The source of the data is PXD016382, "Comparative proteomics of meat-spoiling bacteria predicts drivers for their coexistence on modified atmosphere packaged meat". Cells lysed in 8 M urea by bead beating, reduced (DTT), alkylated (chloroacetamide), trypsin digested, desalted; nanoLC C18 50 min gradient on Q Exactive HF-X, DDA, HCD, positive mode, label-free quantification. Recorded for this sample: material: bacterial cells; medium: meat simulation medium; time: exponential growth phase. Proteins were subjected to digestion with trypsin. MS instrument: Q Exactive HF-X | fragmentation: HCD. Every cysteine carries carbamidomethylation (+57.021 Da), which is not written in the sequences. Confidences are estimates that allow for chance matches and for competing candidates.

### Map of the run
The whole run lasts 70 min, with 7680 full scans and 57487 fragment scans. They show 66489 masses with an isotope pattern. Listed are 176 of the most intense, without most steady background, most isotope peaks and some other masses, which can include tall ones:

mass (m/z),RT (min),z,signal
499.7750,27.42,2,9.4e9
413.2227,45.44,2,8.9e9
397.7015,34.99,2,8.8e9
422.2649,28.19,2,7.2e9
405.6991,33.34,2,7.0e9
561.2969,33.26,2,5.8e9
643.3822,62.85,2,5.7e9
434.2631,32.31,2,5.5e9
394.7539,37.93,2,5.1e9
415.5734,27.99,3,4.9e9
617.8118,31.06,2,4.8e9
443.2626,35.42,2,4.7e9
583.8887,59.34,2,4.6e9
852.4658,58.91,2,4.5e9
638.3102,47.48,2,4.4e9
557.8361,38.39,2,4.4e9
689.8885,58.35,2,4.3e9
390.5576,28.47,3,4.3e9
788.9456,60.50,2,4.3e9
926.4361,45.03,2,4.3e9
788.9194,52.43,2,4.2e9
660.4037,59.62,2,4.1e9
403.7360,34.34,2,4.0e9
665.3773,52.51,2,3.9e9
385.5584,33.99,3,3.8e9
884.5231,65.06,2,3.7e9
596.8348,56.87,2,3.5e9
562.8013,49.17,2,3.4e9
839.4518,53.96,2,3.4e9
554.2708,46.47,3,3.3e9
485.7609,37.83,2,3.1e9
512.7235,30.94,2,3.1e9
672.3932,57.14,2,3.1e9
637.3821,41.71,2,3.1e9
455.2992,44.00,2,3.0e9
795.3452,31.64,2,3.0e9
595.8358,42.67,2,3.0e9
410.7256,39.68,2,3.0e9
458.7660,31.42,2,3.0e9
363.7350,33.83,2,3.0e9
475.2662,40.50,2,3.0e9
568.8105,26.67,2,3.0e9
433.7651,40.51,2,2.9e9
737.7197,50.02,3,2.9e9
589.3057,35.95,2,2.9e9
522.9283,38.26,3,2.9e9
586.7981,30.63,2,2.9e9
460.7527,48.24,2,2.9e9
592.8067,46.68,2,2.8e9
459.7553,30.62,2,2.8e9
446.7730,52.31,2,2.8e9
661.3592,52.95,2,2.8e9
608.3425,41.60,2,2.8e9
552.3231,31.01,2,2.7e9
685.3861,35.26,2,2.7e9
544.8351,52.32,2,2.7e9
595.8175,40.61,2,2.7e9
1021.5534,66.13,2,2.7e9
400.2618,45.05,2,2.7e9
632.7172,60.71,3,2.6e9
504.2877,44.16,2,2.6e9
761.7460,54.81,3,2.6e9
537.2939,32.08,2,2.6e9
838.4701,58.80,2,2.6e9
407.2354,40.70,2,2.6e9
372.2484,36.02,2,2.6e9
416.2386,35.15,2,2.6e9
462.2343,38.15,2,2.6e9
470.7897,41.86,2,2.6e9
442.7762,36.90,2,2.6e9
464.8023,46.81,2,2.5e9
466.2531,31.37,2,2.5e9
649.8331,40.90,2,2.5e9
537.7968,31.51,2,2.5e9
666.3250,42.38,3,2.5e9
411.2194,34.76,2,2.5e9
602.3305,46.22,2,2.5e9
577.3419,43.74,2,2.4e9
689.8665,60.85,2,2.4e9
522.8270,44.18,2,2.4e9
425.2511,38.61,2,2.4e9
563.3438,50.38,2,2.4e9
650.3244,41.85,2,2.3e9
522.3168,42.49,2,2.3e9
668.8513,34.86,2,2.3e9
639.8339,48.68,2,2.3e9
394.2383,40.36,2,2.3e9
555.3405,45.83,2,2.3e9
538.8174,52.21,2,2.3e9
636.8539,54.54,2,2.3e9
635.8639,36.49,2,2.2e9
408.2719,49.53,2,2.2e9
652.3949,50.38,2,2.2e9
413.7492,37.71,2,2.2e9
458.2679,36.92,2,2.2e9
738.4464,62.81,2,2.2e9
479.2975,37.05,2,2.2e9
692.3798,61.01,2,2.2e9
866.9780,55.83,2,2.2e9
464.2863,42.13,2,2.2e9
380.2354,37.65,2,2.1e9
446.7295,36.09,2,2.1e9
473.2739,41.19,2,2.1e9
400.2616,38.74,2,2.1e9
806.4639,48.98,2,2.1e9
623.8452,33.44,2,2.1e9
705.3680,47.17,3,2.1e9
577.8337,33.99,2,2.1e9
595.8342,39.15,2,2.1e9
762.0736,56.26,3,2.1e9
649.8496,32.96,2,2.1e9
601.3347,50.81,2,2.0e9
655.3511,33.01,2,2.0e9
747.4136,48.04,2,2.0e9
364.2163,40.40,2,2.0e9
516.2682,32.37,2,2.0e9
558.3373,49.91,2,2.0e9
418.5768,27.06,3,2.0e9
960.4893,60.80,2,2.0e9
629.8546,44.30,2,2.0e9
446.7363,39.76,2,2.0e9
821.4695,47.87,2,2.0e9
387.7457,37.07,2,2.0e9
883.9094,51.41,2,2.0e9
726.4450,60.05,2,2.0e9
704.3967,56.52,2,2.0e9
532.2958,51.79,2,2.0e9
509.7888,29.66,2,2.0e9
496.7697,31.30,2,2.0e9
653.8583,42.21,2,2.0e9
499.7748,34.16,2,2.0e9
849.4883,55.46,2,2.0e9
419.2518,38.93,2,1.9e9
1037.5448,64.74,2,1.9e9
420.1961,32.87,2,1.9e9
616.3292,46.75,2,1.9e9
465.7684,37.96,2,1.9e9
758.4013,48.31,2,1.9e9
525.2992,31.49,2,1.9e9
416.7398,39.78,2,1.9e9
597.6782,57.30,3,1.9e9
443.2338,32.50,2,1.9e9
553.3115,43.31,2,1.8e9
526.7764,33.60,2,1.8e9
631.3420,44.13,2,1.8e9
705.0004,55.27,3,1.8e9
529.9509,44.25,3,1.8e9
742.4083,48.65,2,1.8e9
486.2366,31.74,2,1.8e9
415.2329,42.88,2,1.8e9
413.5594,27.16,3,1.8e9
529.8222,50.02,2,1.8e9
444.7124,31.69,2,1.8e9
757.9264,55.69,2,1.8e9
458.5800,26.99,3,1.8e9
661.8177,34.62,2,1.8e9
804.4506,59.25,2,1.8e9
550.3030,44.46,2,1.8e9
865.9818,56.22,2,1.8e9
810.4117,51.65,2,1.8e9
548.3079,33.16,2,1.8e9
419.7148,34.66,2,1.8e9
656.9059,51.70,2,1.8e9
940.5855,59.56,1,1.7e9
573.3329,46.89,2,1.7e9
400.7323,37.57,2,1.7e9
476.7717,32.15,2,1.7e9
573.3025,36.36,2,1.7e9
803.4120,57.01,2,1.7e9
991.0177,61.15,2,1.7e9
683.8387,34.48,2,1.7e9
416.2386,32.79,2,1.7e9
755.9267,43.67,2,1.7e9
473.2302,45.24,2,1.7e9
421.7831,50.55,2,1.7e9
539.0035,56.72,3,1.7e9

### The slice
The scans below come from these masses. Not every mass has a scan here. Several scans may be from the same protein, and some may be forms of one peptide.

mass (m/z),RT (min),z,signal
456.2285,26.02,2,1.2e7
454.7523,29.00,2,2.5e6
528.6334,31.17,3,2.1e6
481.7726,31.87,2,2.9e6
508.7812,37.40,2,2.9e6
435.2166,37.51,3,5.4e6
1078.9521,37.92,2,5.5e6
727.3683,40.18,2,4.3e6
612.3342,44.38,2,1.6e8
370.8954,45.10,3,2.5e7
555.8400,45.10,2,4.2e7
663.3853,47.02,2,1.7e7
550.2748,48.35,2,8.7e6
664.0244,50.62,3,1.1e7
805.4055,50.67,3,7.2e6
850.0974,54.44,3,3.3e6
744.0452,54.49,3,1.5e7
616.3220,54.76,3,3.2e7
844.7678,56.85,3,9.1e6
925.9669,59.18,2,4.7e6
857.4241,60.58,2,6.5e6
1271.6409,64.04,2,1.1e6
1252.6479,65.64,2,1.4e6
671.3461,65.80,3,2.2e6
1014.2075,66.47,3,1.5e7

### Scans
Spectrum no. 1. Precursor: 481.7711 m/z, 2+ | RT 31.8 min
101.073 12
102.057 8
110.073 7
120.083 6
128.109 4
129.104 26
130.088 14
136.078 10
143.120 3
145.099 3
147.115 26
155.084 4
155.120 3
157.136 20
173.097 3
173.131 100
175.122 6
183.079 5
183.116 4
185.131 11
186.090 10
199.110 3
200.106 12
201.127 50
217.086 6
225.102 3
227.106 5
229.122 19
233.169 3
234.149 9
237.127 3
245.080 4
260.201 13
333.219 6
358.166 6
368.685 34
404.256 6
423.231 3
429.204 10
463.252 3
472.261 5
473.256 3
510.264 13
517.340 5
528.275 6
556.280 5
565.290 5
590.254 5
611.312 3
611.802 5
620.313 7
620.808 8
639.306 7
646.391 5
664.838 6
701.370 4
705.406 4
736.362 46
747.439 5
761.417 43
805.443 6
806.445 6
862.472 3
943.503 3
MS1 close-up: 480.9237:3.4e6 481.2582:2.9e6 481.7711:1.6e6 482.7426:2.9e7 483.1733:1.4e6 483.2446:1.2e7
Ions assigned: no ion series assigned
Top candidate: unassigned

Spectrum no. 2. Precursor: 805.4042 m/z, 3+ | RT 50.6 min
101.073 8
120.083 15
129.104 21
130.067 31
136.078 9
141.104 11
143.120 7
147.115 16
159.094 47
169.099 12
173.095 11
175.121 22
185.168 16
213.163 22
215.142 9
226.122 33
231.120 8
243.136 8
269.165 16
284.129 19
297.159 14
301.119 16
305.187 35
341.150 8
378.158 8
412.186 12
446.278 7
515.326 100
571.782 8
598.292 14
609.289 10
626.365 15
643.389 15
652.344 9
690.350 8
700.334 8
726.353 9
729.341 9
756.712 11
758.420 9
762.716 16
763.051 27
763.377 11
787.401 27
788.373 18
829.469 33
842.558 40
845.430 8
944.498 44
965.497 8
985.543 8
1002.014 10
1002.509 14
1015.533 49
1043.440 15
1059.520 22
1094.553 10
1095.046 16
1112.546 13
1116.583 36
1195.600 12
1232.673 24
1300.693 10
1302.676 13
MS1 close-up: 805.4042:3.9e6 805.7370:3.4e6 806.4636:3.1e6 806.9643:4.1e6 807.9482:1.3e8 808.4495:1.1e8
Ions assigned:
mz,ion
101.073,a2
129.104,y1-H2O
141.104,int. PA-CO
147.115,y1
159.094,immonium W
169.099,int. PA
173.095,int. TA
226.122,b3
269.165,a4
284.129,int. PAD
297.159,b4
305.187,y3
341.150,int. GPAD
412.186,b5
515.326,y5
598.292,int. PADSNI
626.365,y6-NH3
643.389,y6
700.334,b13^2+
726.353,b8
762.716,y20^3+
763.051,y20^3+ isotope
829.469,y7
944.498,y8
1002.014,y17^2+
1002.509,y17^2+ isotope
1015.533,y9
1059.520,y18^2+
1095.046,y19^2+
1112.546,b11
1116.583,y10
1302.676,y11
Top candidate: AGPADSNIKEEWTADWQPIGTK
Confidence: 99%
Not ruled out: n/a
From: DUF1510 domain-containing protein (BTBSAS_110038, A0A291KHM4)

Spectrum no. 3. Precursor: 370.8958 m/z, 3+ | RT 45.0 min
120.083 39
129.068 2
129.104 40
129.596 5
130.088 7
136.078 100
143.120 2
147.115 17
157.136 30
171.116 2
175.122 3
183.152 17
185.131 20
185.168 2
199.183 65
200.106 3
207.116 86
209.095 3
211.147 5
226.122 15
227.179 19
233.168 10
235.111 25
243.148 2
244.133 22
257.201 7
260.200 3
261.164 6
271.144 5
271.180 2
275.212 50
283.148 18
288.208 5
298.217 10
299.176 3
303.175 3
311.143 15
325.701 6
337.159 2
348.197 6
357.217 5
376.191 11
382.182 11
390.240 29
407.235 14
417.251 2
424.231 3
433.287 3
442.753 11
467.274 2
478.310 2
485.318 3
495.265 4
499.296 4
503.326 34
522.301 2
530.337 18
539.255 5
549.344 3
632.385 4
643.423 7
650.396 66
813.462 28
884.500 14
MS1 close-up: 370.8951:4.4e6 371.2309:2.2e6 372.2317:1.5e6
Ions assigned:
mz,ion
120.083,immonium F
129.104,y1-H2O
129.596,y2-NH3^2+
130.088,y1-NH3
136.078,immonium Y
147.115,y1
157.136,int. LA-CO
185.131,int. LA
199.183,a2
207.116,int. AY-CO
227.179,b2
233.168,int. FI-CO
235.111,int. AY
244.133,int. DK
257.201,y2-H2O
261.164,int. FI
275.212,y2
283.148,int. YF-CO
298.217,b3
311.143,int. YF
325.701,y5^2+
348.197,int. LAY
357.217,int. IDK
376.191,int. FID
382.182,int. AYF
390.240,y3
407.235,y6^2+
424.231,int. YFI
442.753,y7^2+
485.318,y4-H2O
495.265,int. LAYF
499.296,y8^2+
503.326,y4
539.255,int. YFID
632.385,y5-H2O
650.396,y5
813.462,y6
884.500,y7
Top candidate: LLAYFIDKK
Confidence: 99%
Not ruled out: n/a
From: glutaminase (pdxT, A0A1D2L149)

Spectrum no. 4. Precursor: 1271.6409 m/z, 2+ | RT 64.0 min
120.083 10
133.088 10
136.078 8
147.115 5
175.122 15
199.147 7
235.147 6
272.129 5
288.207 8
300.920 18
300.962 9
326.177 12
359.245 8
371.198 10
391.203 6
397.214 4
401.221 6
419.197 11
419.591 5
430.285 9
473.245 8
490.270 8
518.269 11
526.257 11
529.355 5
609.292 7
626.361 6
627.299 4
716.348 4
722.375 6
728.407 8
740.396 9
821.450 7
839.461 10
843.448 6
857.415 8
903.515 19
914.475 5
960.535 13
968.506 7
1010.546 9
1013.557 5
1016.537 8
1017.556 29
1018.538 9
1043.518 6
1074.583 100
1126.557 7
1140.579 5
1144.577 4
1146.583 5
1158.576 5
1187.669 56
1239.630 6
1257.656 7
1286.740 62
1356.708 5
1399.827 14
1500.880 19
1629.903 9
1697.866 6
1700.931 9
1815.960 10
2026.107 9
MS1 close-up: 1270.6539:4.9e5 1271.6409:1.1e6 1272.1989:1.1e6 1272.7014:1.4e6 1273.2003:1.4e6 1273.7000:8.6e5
Ions assigned: no ion series assigned
Top candidate: none found

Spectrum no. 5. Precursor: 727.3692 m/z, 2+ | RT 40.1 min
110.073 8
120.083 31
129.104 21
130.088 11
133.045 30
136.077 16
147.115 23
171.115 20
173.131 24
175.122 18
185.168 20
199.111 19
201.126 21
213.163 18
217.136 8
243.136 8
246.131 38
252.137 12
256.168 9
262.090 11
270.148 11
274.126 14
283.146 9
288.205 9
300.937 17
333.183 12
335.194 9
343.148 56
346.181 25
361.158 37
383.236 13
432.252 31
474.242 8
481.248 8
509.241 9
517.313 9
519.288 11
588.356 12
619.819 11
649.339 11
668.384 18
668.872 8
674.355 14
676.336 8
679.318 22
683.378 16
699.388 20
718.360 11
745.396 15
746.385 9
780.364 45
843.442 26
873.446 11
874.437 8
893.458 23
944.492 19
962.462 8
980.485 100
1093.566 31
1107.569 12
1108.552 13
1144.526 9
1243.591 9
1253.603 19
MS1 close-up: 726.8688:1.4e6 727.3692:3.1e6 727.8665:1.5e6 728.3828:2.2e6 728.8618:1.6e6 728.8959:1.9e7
Ions assigned:
mz,ion
129.104,y1-H2O
130.088,y1-NH3
133.045,immonium C(cam)
147.115,y1
171.115,int. PT-CO
173.131,a2
199.111,int. PT
201.126,b2
246.131,int. CI-CO
262.090,int. TC
274.126,int. CI
335.194,y3
343.148,b3-H2O
361.158,b3
432.252,y4
474.242,b4
519.288,y5
674.355,b6
679.318,y6
718.360,precursor-H2O^2+
780.364,y7
893.458,y8
962.462,y9-H2O
980.485,y9
1093.566,y10
1253.603,y11
Top candidate: VTCISLTCSPTSK
Confidence: 99%
Not ruled out: n/a
From: MurR/RpiR family transcriptional regulator (CNY62_05555, A0A1D2KY18)

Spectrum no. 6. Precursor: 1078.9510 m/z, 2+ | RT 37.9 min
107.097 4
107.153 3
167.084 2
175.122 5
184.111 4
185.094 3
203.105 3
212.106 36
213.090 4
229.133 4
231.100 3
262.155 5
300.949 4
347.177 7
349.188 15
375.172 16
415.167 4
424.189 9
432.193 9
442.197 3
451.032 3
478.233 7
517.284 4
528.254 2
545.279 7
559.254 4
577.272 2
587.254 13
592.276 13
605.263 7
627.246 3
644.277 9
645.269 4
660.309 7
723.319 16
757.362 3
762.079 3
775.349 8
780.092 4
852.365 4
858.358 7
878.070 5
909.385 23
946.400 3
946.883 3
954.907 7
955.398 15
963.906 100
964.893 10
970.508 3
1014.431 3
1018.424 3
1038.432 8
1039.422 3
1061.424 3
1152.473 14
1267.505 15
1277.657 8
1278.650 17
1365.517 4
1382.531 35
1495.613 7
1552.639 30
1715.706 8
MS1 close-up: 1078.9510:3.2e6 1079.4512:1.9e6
Ions assigned:
mz,ion
175.122,y1
184.111,int. PN-CO
203.105,a2
212.106,int. PN
213.090,b2-H2O
231.100,b2
262.155,y2
349.188,y3
375.172,int. PNY
424.189,b4-H2O
432.193,int. PNYG
442.197,b4
478.233,y4
545.279,int. PNYGI
577.272,a5
587.254,b5-H2O
592.276,y5
605.263,b5
644.277,b6-H2O
660.309,int. PNYGID
723.319,y6
757.362,b7-H2O
852.365,y7
858.358,y15^2+
909.385,y8
954.907,y17-H2O^2+
955.398,y17-NH3^2+
963.906,y17^2+
1014.431,y18^2+
1038.432,y9
1152.473,y10
1267.505,y11
1365.517,y12-NH3
1382.531,y12
1495.613,y13
1552.639,y14
1715.706,y15
Top candidate: ETPNYGIDDNEGEMNESSR
Confidence: 99%
Not ruled out: n/a
From: DUF1510 domain-containing protein (BTBSAS_110038, A0A291KHM4)

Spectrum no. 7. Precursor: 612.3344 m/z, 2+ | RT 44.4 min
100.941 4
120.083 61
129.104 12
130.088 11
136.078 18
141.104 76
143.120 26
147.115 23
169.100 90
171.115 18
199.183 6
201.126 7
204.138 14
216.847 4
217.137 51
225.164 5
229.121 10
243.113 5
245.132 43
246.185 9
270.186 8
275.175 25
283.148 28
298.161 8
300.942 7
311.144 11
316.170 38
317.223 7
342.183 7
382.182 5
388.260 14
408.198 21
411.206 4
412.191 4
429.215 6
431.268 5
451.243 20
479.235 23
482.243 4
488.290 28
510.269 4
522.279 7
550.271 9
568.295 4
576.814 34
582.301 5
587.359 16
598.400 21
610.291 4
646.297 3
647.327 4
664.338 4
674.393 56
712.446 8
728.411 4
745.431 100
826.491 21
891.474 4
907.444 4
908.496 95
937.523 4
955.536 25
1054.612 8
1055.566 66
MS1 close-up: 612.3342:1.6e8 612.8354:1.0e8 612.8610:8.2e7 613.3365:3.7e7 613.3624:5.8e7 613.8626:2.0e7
Ions assigned:
mz,ion
120.083,immonium F
129.104,y1-H2O
130.088,y1-NH3
136.078,immonium Y
141.104,a2
143.120,int. AV-CO
147.115,y1
169.100,b2
171.115,int. AV
217.137,int. PF-CO
243.113,int. GNA
245.132,int. PF
246.185,y2
283.148,int. FY-CO
298.161,b3-H2O
311.144,int. FY
316.170,b3
317.223,y3
342.183,int. VGNA
382.182,int. FYA
408.198,int. PFY
431.268,y4
451.243,a4
479.235,b4
488.290,y5
522.279,a5
550.271,b5
568.295,y11-NH3^2+
576.814,y11^2+
587.359,y6
674.393,y7
728.411,y8-NH3
745.431,y8
891.474,y9-NH3
907.444,b9
908.496,y9
1055.566,y10
Top candidate: APFYASVGNAVK
Confidence: 99%
Not ruled out: n/a
From: glutaminase (pdxT, A0A1D2L149)

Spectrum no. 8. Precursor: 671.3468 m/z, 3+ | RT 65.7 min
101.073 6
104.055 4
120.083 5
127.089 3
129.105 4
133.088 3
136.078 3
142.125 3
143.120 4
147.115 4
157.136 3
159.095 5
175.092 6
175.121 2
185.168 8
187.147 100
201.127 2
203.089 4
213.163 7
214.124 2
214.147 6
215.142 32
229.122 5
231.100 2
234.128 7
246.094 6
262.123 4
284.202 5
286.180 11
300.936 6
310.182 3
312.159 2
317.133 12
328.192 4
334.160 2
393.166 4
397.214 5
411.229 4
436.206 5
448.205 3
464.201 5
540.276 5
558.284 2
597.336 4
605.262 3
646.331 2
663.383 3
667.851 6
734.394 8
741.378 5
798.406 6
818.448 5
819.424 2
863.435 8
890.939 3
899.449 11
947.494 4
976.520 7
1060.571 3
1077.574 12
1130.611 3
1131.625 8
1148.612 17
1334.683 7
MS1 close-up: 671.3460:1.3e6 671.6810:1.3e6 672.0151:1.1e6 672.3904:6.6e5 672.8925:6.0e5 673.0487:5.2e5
Ions assigned:
mz,ion
104.055,immonium M
120.083,immonium F
129.105,y1-H2O
136.078,immonium Y
147.115,y1
159.095,immonium W
175.092,int. AM-CO
187.147,a2
201.127,int. SL
203.089,int. AM
215.142,b2
234.128,int. NF-CO
246.094,int. MN
262.123,int. NF
286.180,b3
310.182,y2
317.133,int. AMN
334.160,int. FW
393.166,int. MNF
397.214,y3
448.205,int. NFW
464.201,int. AMNF
597.336,y5
667.851,y11^2+
734.394,y6
798.406,y13^2+
863.435,y7
890.939,y15-NH3^2+
899.449,y15^2+
976.520,y8
1077.574,y9
1130.611,y10-H2O
1148.612,y10
1334.683,y11
Top candidate: TLAMNFWATIEHSLSYK
Confidence: 99%
Not ruled out: n/a
From: GTP diphosphokinase (relP, A0A1D2LK92)

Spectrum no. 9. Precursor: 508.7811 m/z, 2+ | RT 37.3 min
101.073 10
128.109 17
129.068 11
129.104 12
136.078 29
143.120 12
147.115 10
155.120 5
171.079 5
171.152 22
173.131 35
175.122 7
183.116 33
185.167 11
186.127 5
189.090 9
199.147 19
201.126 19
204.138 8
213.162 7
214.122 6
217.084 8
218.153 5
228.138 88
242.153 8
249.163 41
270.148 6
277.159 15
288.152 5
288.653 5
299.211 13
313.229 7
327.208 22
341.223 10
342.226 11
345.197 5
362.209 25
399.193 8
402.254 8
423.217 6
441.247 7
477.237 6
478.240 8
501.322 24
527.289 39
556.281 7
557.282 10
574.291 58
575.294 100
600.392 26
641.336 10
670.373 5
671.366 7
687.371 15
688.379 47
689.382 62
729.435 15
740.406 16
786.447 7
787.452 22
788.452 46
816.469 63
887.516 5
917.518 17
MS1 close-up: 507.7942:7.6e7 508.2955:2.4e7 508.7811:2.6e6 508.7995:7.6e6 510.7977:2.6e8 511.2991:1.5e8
Ions assigned:
mz,ion
129.104,y1-H2O
136.078,immonium Y
147.115,y1
201.126,y2-NH3
218.153,y2
249.163,a2
277.159,b2
527.289,y5
641.336,y6
740.406,y7
Top candidate: YIVNPPDAK
Confidence: 99%
Not ruled out: n/a
From: Putative sugar-phosphate epimerase/isomerase (iolH, A0A1D2KWU2)

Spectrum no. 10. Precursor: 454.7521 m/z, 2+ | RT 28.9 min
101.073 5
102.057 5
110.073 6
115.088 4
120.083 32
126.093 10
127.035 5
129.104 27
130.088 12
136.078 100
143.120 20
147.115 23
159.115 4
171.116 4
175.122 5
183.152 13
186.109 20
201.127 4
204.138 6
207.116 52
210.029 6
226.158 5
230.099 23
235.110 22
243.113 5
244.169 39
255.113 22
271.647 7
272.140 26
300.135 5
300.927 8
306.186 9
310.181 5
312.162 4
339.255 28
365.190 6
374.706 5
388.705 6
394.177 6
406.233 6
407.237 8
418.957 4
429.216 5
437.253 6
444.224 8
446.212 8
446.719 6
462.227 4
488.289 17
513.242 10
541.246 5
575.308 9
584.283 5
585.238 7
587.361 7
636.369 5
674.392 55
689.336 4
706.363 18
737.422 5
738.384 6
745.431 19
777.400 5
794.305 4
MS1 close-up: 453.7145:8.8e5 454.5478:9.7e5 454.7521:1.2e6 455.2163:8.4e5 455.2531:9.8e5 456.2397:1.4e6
Relative to scan 7, this peptide measures about 315.16 Da lighter. Recurring here: that scan's y1, y5, y6, y7 and y8. Shifted by that mass: that scan's b5 to 235.110 (b2 here).
Ions assigned:
mz,ion
129.104,y1-H2O
130.088,y1-NH3
136.078,immonium Y
147.115,y1
207.116,a2
235.110,b2
243.113,int. GNA
488.289,y5
587.361,y6
674.392,y7
745.431,y8
Top candidate: YASVGNAVK
Confidence: 99%
Not ruled out: n/a
From: glutaminase (pdxT, A0A1D2L149)

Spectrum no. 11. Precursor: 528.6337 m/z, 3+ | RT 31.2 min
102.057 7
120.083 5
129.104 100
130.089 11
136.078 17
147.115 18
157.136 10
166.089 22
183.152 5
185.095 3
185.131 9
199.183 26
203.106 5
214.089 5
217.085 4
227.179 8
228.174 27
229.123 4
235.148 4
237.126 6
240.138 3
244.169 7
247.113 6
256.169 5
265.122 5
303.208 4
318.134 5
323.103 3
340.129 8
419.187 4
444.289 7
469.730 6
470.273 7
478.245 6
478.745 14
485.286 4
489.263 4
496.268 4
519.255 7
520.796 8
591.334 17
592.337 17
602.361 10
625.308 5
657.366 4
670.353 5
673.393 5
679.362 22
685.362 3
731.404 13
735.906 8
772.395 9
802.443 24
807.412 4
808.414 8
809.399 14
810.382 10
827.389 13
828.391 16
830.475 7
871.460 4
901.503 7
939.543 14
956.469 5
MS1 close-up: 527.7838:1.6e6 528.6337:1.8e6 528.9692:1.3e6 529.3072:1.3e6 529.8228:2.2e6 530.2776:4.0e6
Ions assigned:
mz,ion
102.057,immonium E
129.104,y1-H2O
130.089,y1-NH3
147.115,y1
199.183,a2
227.179,b2
228.174,y2-H2O
303.208,y3
318.134,int. TTD
419.187,int. TTDT
470.273,y9^2+
520.796,y10^2+
657.366,y6
670.353,y13-H2O^2+
679.362,y13^2+
735.906,y14^2+
939.543,y9
Top candidate: ILTTDTPGKQPEGVK
Confidence: 99%
Not ruled out: n/a
From: DUF1510 domain-containing protein (BTBSAS_110038, A0A291KHM4)

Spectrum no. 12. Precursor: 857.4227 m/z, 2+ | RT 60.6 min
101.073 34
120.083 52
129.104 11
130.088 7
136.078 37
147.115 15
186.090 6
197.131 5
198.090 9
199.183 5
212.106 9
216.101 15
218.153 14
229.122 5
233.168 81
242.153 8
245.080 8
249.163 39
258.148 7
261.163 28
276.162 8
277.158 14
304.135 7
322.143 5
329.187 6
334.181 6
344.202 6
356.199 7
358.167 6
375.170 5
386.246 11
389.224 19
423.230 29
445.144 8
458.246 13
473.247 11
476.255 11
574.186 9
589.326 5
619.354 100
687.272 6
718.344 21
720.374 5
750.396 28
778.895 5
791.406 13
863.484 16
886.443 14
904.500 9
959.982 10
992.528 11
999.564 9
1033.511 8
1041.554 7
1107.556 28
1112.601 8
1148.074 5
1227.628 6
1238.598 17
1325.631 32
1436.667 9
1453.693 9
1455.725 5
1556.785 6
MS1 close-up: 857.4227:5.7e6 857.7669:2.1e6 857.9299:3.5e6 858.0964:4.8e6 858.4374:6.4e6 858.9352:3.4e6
Ions assigned:
mz,ion
101.073,immonium Q
120.083,immonium F
129.104,y1-H2O
130.088,y1-NH3
147.115,y1
197.131,int. PV
198.090,int. QS-H2O
216.101,int. QS
233.168,a2
242.153,int. IQ
245.080,int. DE
258.148,y2-H2O
261.163,b2
276.162,y2
329.187,int. IQS
344.202,int. PVF
358.167,int. DEL
389.224,b3
423.230,y3
458.246,b4-H2O
473.247,int. PVFE
476.255,b4
619.354,y5
718.344,y12-H2O^2+
750.396,y6
863.484,y7
992.528,y8
1107.556,y9
1238.598,y10
1325.631,y11
1436.667,y12-NH3
1453.693,y12
Top candidate: FIQSMDELMPVFEK
Confidence: 90%
Not ruled out: n/a
From: Putative sugar-phosphate epimerase/isomerase (iolH, A0A1D2KWU2)
Apparently also in the isolation window: IYGTAFFSQTDLDAHLAMLEEAK, 3+, precursor 857.76. Ions: y2 218.153, b2 277.158, b3 334.181, y5 589.326, y6 720.374, y7 791.406, y8 904.500, y9 1041.554, y11 1227.628, y14 1556.785

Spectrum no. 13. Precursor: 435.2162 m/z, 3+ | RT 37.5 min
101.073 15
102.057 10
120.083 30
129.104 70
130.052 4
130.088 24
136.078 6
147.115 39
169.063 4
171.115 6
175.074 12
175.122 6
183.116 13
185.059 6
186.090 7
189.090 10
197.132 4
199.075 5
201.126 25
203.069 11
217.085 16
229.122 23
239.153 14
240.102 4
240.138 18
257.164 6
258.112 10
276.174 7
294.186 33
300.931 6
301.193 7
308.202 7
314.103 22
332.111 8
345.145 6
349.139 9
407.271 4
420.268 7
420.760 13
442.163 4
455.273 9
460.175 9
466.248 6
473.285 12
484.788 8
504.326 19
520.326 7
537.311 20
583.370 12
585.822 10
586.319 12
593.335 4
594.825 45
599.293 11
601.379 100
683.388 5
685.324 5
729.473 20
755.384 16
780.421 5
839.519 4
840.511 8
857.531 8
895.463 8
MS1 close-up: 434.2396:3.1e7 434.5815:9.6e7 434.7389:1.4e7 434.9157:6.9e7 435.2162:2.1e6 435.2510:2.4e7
Ions assigned: no ion series assigned
Top candidate: not identified

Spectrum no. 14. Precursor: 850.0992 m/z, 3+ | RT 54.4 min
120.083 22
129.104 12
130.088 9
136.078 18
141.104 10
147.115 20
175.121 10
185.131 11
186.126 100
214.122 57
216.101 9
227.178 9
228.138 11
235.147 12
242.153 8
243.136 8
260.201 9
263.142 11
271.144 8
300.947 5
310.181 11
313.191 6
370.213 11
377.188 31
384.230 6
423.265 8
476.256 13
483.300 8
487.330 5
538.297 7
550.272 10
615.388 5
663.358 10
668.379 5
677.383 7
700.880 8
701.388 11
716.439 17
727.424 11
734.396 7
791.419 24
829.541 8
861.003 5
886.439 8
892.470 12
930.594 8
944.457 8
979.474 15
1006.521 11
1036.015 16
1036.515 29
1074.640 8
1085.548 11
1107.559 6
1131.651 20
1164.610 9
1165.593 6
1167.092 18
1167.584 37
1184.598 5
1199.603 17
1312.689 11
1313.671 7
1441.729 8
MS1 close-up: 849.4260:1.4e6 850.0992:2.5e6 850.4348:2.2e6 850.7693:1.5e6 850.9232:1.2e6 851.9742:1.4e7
Ions assigned:
mz,ion
120.083,immonium F
136.078,immonium Y
175.121,y1
228.138,b2
242.153,int. GAI
313.191,int. LQA
550.272,y4
663.358,y5
677.383,b6
727.424,y7-CH4SO
734.396,y6
791.419,y7
892.470,y8
1006.521,y9
1107.559,y10
1199.603,b10
1312.689,b11
1441.729,b12
Top candidate: LNLQAHPYDFIETNTGAIDM(+15.99)IR
Confidence: 99%
Not ruled out: n/a
From: Putative sugar-phosphate epimerase/isomerase (iolH, A0A1D2KWU2)

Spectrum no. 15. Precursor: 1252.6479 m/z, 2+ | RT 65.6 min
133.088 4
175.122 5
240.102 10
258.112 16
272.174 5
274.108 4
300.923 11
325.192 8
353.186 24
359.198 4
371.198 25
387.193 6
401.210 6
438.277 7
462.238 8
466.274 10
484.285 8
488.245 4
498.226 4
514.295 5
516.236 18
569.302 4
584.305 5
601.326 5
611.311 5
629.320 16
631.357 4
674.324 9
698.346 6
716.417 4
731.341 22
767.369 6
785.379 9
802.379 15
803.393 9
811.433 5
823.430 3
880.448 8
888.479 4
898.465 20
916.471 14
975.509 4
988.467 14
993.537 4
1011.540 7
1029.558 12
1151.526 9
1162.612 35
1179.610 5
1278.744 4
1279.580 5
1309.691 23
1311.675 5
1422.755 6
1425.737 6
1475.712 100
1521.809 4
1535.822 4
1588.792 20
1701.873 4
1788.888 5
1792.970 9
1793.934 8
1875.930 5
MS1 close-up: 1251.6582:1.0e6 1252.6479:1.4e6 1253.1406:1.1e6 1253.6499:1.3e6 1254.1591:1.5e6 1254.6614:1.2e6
Ions assigned:
mz,ion
175.122,y1
274.108,b3
325.192,int. PVQ
359.198,a4
387.193,b4
401.210,int. TGLE
438.277,int. LPVQ
462.238,y4
498.226,b5-H2O
516.236,b5
601.326,a6
611.311,b6-H2O
629.320,b6
674.324,y6
698.346,b7-H2O
731.341,y7
785.379,b8-H2O
802.379,y8
803.393,b8
888.479,a9
898.465,b9-H2O
916.471,b9
988.467,y9
1011.540,b10-H2O
1029.558,b10
1151.526,y10
1279.580,y11
1475.712,y13
1588.792,y14
1701.873,y15
1788.888,y16
1875.930,y17
Top candidate: DTGLEISSLLPVQYWAGPDESAR
Confidence: 90%
Not ruled out: n/a
From: Putative sugar-phosphate epimerase/isomerase (iolH, A0A1D2KWU2)

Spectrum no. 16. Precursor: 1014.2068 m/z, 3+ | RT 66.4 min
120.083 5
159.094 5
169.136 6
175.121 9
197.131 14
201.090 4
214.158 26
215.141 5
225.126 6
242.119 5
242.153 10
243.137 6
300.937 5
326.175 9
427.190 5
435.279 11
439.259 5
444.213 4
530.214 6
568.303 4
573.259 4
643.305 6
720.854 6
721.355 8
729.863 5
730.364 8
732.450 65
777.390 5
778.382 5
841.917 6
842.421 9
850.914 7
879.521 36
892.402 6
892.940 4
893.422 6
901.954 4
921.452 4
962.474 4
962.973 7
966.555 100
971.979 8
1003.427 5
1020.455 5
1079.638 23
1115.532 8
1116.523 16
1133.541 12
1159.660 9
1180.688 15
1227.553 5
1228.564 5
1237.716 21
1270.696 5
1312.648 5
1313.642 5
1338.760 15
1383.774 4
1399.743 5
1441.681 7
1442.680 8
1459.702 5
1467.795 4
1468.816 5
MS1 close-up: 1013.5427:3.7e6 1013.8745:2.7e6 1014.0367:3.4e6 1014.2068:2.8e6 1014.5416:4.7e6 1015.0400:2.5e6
Ions assigned:
mz,ion
120.083,immonium F
169.136,int. PV-CO
175.121,y1
197.131,int. PV
214.158,a2
215.141,int. TI
225.126,b2-NH3
242.153,b2
243.137,int. EL
326.175,int. PVE
427.190,b4-NH3
435.279,y3
439.259,int. LPVE
444.213,b4
568.303,int. PVELE
720.854,b12-H2O^2+
721.355,b12-H2O^2+ isotope
729.863,b12^2+
730.364,b12^2+ isotope
732.450,y6
777.390,b13-H2O^2+
841.917,b14-H2O^2+
842.421,b14-H2O^2+ isotope
879.521,y7
892.940,b15-NH3^2+
921.452,b16-NH3^2+
966.555,y8
971.979,b17-NH3^2+
1003.427,b8-NH3
1020.455,b8
1079.638,y9
1115.532,b9-H2O
1116.523,b9-NH3
1133.541,b9
1180.688,y10
1237.716,y11
1312.648,b11-NH3
1313.642,b11-NH3 isotope
1338.760,y12
1441.681,b12-NH3
1442.680,b12-NH3 isotope
1467.795,y13
Top candidate: QIDSFEYHLPVELETGTISFPTVFIR selected as M+2
Confidence: 99%
Not ruled out: n/a
From: glutaminase (pdxT, A0A1D2L149)

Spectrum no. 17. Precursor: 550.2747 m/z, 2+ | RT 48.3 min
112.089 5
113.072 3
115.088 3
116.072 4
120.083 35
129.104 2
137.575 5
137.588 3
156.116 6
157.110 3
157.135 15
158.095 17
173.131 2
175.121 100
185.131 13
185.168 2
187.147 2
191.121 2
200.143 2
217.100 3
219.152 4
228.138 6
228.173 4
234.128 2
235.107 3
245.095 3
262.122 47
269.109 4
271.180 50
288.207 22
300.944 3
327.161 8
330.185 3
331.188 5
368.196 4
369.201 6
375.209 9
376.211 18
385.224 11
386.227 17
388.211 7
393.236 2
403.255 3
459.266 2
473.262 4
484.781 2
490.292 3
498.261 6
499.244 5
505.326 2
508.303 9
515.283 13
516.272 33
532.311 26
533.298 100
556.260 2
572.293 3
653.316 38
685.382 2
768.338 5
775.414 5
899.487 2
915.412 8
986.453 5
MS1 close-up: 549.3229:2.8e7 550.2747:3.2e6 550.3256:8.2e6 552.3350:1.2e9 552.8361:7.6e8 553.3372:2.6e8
Ions assigned:
mz,ion
112.089,immonium R-NH3
120.083,immonium F
157.110,y1-H2O
157.135,a2
158.095,y1-NH3
175.121,y1
185.131,b2
327.161,y5^2+
556.260,y4
653.316,y5
768.338,y6
915.412,y7
986.453,y8
Top candidate: LAFDPSMYR
Confidence: 99%
Not ruled out: n/a
From: Putative sugar-phosphate epimerase/isomerase (iolH, A0A1D2KWU2)

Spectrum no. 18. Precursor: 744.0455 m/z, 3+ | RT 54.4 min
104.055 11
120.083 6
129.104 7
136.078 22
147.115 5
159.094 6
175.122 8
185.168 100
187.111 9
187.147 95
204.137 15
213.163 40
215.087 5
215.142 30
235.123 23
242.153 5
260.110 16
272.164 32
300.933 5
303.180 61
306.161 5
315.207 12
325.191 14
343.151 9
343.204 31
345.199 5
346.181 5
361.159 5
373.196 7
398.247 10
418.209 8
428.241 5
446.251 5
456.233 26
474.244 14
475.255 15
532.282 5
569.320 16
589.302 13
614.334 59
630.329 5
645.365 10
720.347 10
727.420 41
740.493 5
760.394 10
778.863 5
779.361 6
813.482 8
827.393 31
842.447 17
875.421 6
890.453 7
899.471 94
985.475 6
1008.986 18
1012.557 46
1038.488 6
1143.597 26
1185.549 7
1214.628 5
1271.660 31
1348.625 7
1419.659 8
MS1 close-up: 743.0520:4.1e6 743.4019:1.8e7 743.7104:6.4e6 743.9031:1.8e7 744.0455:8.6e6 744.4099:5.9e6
Ions assigned:
mz,ion
120.083,immonium F
129.104,y1-H2O
136.078,immonium Y
147.115,y1
185.168,a2
187.111,y2-NH3
204.137,y2
213.163,b2
306.161,int. PHA
475.255,y5
645.365,y7
760.394,y8
778.863,y14^2+
779.361,int. PHAYFY
827.393,y15^2+
875.421,y9
1008.986,y18^2+
1038.488,y10
1185.549,y11
1348.625,y12
1419.659,y13
Top candidate: LVYSIPHAYFYDDGIGDVGK selected as M+1
Confidence: 99%
Not ruled out: n/a
From: Putative sugar-phosphate epimerase/isomerase (iolH, A0A1D2KWU2)

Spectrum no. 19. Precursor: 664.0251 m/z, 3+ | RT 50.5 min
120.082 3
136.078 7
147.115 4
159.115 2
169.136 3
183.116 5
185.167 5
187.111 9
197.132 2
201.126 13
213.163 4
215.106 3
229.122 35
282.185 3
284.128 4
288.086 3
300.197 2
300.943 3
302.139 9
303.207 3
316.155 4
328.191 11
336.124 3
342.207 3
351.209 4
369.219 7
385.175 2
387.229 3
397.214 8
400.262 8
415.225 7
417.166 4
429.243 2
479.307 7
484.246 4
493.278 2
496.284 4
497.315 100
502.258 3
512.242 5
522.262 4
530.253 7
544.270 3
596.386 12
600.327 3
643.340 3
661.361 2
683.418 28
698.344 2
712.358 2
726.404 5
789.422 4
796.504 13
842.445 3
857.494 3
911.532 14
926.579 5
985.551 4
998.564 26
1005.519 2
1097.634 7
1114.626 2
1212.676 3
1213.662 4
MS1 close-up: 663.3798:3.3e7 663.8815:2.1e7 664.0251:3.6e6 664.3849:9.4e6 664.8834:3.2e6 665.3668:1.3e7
Ions assigned:
mz,ion
136.078,immonium Y
147.115,y1
316.155,y3-NH3
493.278,y9^2+
600.327,b5
661.361,y6
789.422,y7
985.551,y9
1005.519,b8
Top candidate: SYHLVIEYPVQTINGEK
Confidence: 90%
Not ruled out: n/a
From: GTP diphosphokinase (relP, A0A1D2LK92)
Apparently also in the isolation window: LDVSDLSVPPGVK, 2+, precursor 663.38. Ions: b2 229.122, y3 303.207, b3 328.191, y4 400.262, b4 415.225, y5 497.315, b5 530.253, y6 596.386, b6 643.340, y7 683.418, y8 796.504, y9 911.532, y10 998.564, y11 1097.634

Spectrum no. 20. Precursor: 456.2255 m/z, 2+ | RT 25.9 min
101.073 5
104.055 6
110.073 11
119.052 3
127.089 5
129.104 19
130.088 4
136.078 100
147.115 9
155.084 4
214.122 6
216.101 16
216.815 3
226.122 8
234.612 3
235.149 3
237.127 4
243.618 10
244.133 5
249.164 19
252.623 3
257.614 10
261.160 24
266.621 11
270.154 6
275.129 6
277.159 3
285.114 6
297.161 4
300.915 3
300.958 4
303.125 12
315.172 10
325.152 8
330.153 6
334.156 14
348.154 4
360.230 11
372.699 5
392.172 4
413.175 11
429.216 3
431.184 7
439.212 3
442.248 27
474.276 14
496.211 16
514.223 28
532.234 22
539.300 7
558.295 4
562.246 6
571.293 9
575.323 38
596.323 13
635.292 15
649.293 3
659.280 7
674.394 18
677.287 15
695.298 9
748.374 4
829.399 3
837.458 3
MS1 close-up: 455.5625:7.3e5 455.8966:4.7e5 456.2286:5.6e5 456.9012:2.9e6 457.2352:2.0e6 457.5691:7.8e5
Ions assigned:
mz,ion
104.055,immonium M
136.078,immonium Y
249.164,a2
277.159,b2
635.292,y5
748.374,y6
Top candidate: YIEM(+15.99)SPR
Confidence: 80%
Not ruled out: n/a
From: Putative sugar-phosphate epimerase/isomerase (iolH, A0A1D2KWU2), if the peptide is right

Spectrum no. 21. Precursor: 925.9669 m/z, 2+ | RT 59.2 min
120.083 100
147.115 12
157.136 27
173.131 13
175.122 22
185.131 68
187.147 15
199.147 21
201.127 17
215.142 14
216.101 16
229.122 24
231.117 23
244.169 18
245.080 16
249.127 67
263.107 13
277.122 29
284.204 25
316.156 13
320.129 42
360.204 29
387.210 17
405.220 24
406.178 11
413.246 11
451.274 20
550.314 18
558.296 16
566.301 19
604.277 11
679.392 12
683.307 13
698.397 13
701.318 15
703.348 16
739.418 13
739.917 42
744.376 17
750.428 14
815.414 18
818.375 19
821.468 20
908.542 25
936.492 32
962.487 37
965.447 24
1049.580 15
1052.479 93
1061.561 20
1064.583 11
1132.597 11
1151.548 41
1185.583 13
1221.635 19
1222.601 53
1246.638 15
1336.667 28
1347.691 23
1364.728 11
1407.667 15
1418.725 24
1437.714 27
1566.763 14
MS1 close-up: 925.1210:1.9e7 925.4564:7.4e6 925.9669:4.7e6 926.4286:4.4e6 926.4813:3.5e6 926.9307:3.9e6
Ions assigned:
mz,ion
120.083,immonium F
147.115,y1
244.169,y2
263.107,b2
320.129,b3
558.296,y5
744.376,y6
815.414,y7
962.487,y8
1061.561,y9
1132.597,y10
1246.638,y11
1347.691,y12
1418.725,y13
Top candidate: FDGIATNAVFAWADQPK
Confidence: 99%
Not ruled out: n/a
From: Putative sugar-phosphate epimerase/isomerase (iolH, A0A1D2KWU2)
Apparently also in the isolation window: SLDEGQAVSFDVEDGQR, 2+, precursor 926.43. Ions: y1 175.122, b2 201.127, b3 316.156, y3 360.204, y5 604.277, b7 701.318, y6 703.348, y7 818.375, y8 965.447, y9 1052.479, y10 1151.548, y13 1407.667

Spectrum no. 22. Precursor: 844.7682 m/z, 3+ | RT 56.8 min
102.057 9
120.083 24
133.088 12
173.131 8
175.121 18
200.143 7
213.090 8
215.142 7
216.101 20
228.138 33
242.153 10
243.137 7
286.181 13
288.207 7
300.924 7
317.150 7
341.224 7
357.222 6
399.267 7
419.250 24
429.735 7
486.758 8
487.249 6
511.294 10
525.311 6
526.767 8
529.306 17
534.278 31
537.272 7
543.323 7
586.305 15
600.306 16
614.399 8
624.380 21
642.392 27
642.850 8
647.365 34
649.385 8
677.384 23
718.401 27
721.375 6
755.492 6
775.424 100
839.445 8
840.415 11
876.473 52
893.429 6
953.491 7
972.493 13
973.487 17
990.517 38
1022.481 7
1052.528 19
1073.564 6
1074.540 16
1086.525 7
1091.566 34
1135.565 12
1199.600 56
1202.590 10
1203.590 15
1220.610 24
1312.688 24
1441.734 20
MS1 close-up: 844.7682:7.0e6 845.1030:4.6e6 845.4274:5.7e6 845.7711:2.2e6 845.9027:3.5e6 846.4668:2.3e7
Compared with scan 14, the neutral mass is about 15.99 Da lighter. The peaks in common include scan 14's b2, b6, b10, b11, b12 and y1. Moved by the same mass: that scan's y4 to 534.278, y5 to 647.365, y6 to 718.401, y7 to 775.424, y8 to 876.473.
Ions assigned:
mz,ion
102.057,immonium E
120.083,immonium F
175.121,y1
200.143,a2
215.142,int. IE-CO
216.101,int. TN
228.138,b2
242.153,int. LQ
243.137,int. IE
288.207,y2
317.150,int. TNT
341.224,b3
419.250,y3
429.735,y8-H2O^2+
486.758,y9-H2O^2+
487.249,y9-NH3^2+
526.767,b9^2+
534.278,y4
600.306,b10^2+
647.365,y5
649.385,a6
677.384,b6
718.401,y6
721.375,b12^2+
775.424,y7
876.473,y8
973.487,y9-NH3
990.517,y9
1052.528,b9
1073.564,y10-H2O
1074.540,y10-NH3
1091.566,y10
1199.600,b10
1202.590,y11-H2O
1203.590,y11-NH3
1220.610,y11
1312.688,b11
1441.734,b12
Top candidate: LNLQAHPYDFIETNTGAIDMIR
Confidence: 99%
Not ruled out: n/a
From: Putative sugar-phosphate epimerase/isomerase (iolH, A0A1D2KWU2)

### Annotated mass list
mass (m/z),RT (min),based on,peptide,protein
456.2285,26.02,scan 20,YIEM(+15.99)SPR (uncertain),"iolH, if the peptide is right"
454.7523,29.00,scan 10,YASVGNAVK,pdxT
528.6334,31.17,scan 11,ILTTDTPGKQPEGVK,DUF1510 domain-containing protein (A0A291KHM4)
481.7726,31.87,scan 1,unlabelled,-
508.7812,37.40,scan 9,YIVNPPDAK,iolH
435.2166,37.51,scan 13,unlabelled,-
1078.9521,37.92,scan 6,ETPNYGIDDNEGEMNESSR,DUF1510 domain-containing protein (A0A291KHM4)
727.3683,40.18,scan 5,VTCISLTCSPTSK,MurR/RpiR family transcriptional regulator (A0A1D2KY18)
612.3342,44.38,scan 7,APFYASVGNAVK,pdxT
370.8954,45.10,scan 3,LLAYFIDKK,pdxT
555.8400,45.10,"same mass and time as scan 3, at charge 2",LLAYFIDKK,pdxT
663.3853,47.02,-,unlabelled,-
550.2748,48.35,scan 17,LAFDPSMYR,iolH
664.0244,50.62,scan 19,SYHLVIEYPVQTINGEK,relP
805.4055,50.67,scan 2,AGPADSNIKEEWTADWQPIGTK,DUF1510 domain-containing protein (A0A291KHM4)
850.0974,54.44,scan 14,LNLQAHPYDFIETNTGAIDM(+15.99)IR,iolH
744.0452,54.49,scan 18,LVYSIPHAYFYDDGIGDVGK selected as M+1,iolH
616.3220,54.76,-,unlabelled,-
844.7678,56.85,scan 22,LNLQAHPYDFIETNTGAIDMIR,iolH
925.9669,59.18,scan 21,FDGIATNAVFAWADQPK,iolH
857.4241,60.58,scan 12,FIQSMDELMPVFEK,iolH
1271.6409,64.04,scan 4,unlabelled,-
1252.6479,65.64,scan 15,DTGLEISSLLPVQYWAGPDESAR,iolH
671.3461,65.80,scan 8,TLAMNFWATIEHSLSYK,relP
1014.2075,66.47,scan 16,QIDSFEYHLPVELETGTISFPTVFIR selected as M+2,pdxT

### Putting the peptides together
- Scans 2, 6 and 11: 3 peptides of DUF1510 domain-containing protein (BTBSAS_110038, A0A291KHM4). These scans cover residues 21-39, 72-86 and 126-147 of its 236 residues.
- Scans 3, 7, 10 and 16: 4 peptides of glutaminase (pdxT, A0A1D2L149). These scans cover residues 106-143 and 175-183 of its 189 residues.
- Scans 8 and 19: 2 peptides of GTP diphosphokinase (relP, A0A1D2LK92). These scans cover residues 117-133 and 143-159 of its 216 residues.
- Scans 9, 12, 14, 15, 17, 18, 21 and 22: 7 peptides of Putative sugar-phosphate epimerase/isomerase (iolH, A0A1D2KWU2). These scans cover residues 3-11, 62-84, 124-137, 142-163, 172-191, 219-227 and 255-271 of its 291 residues. Scan 20 may belong here too.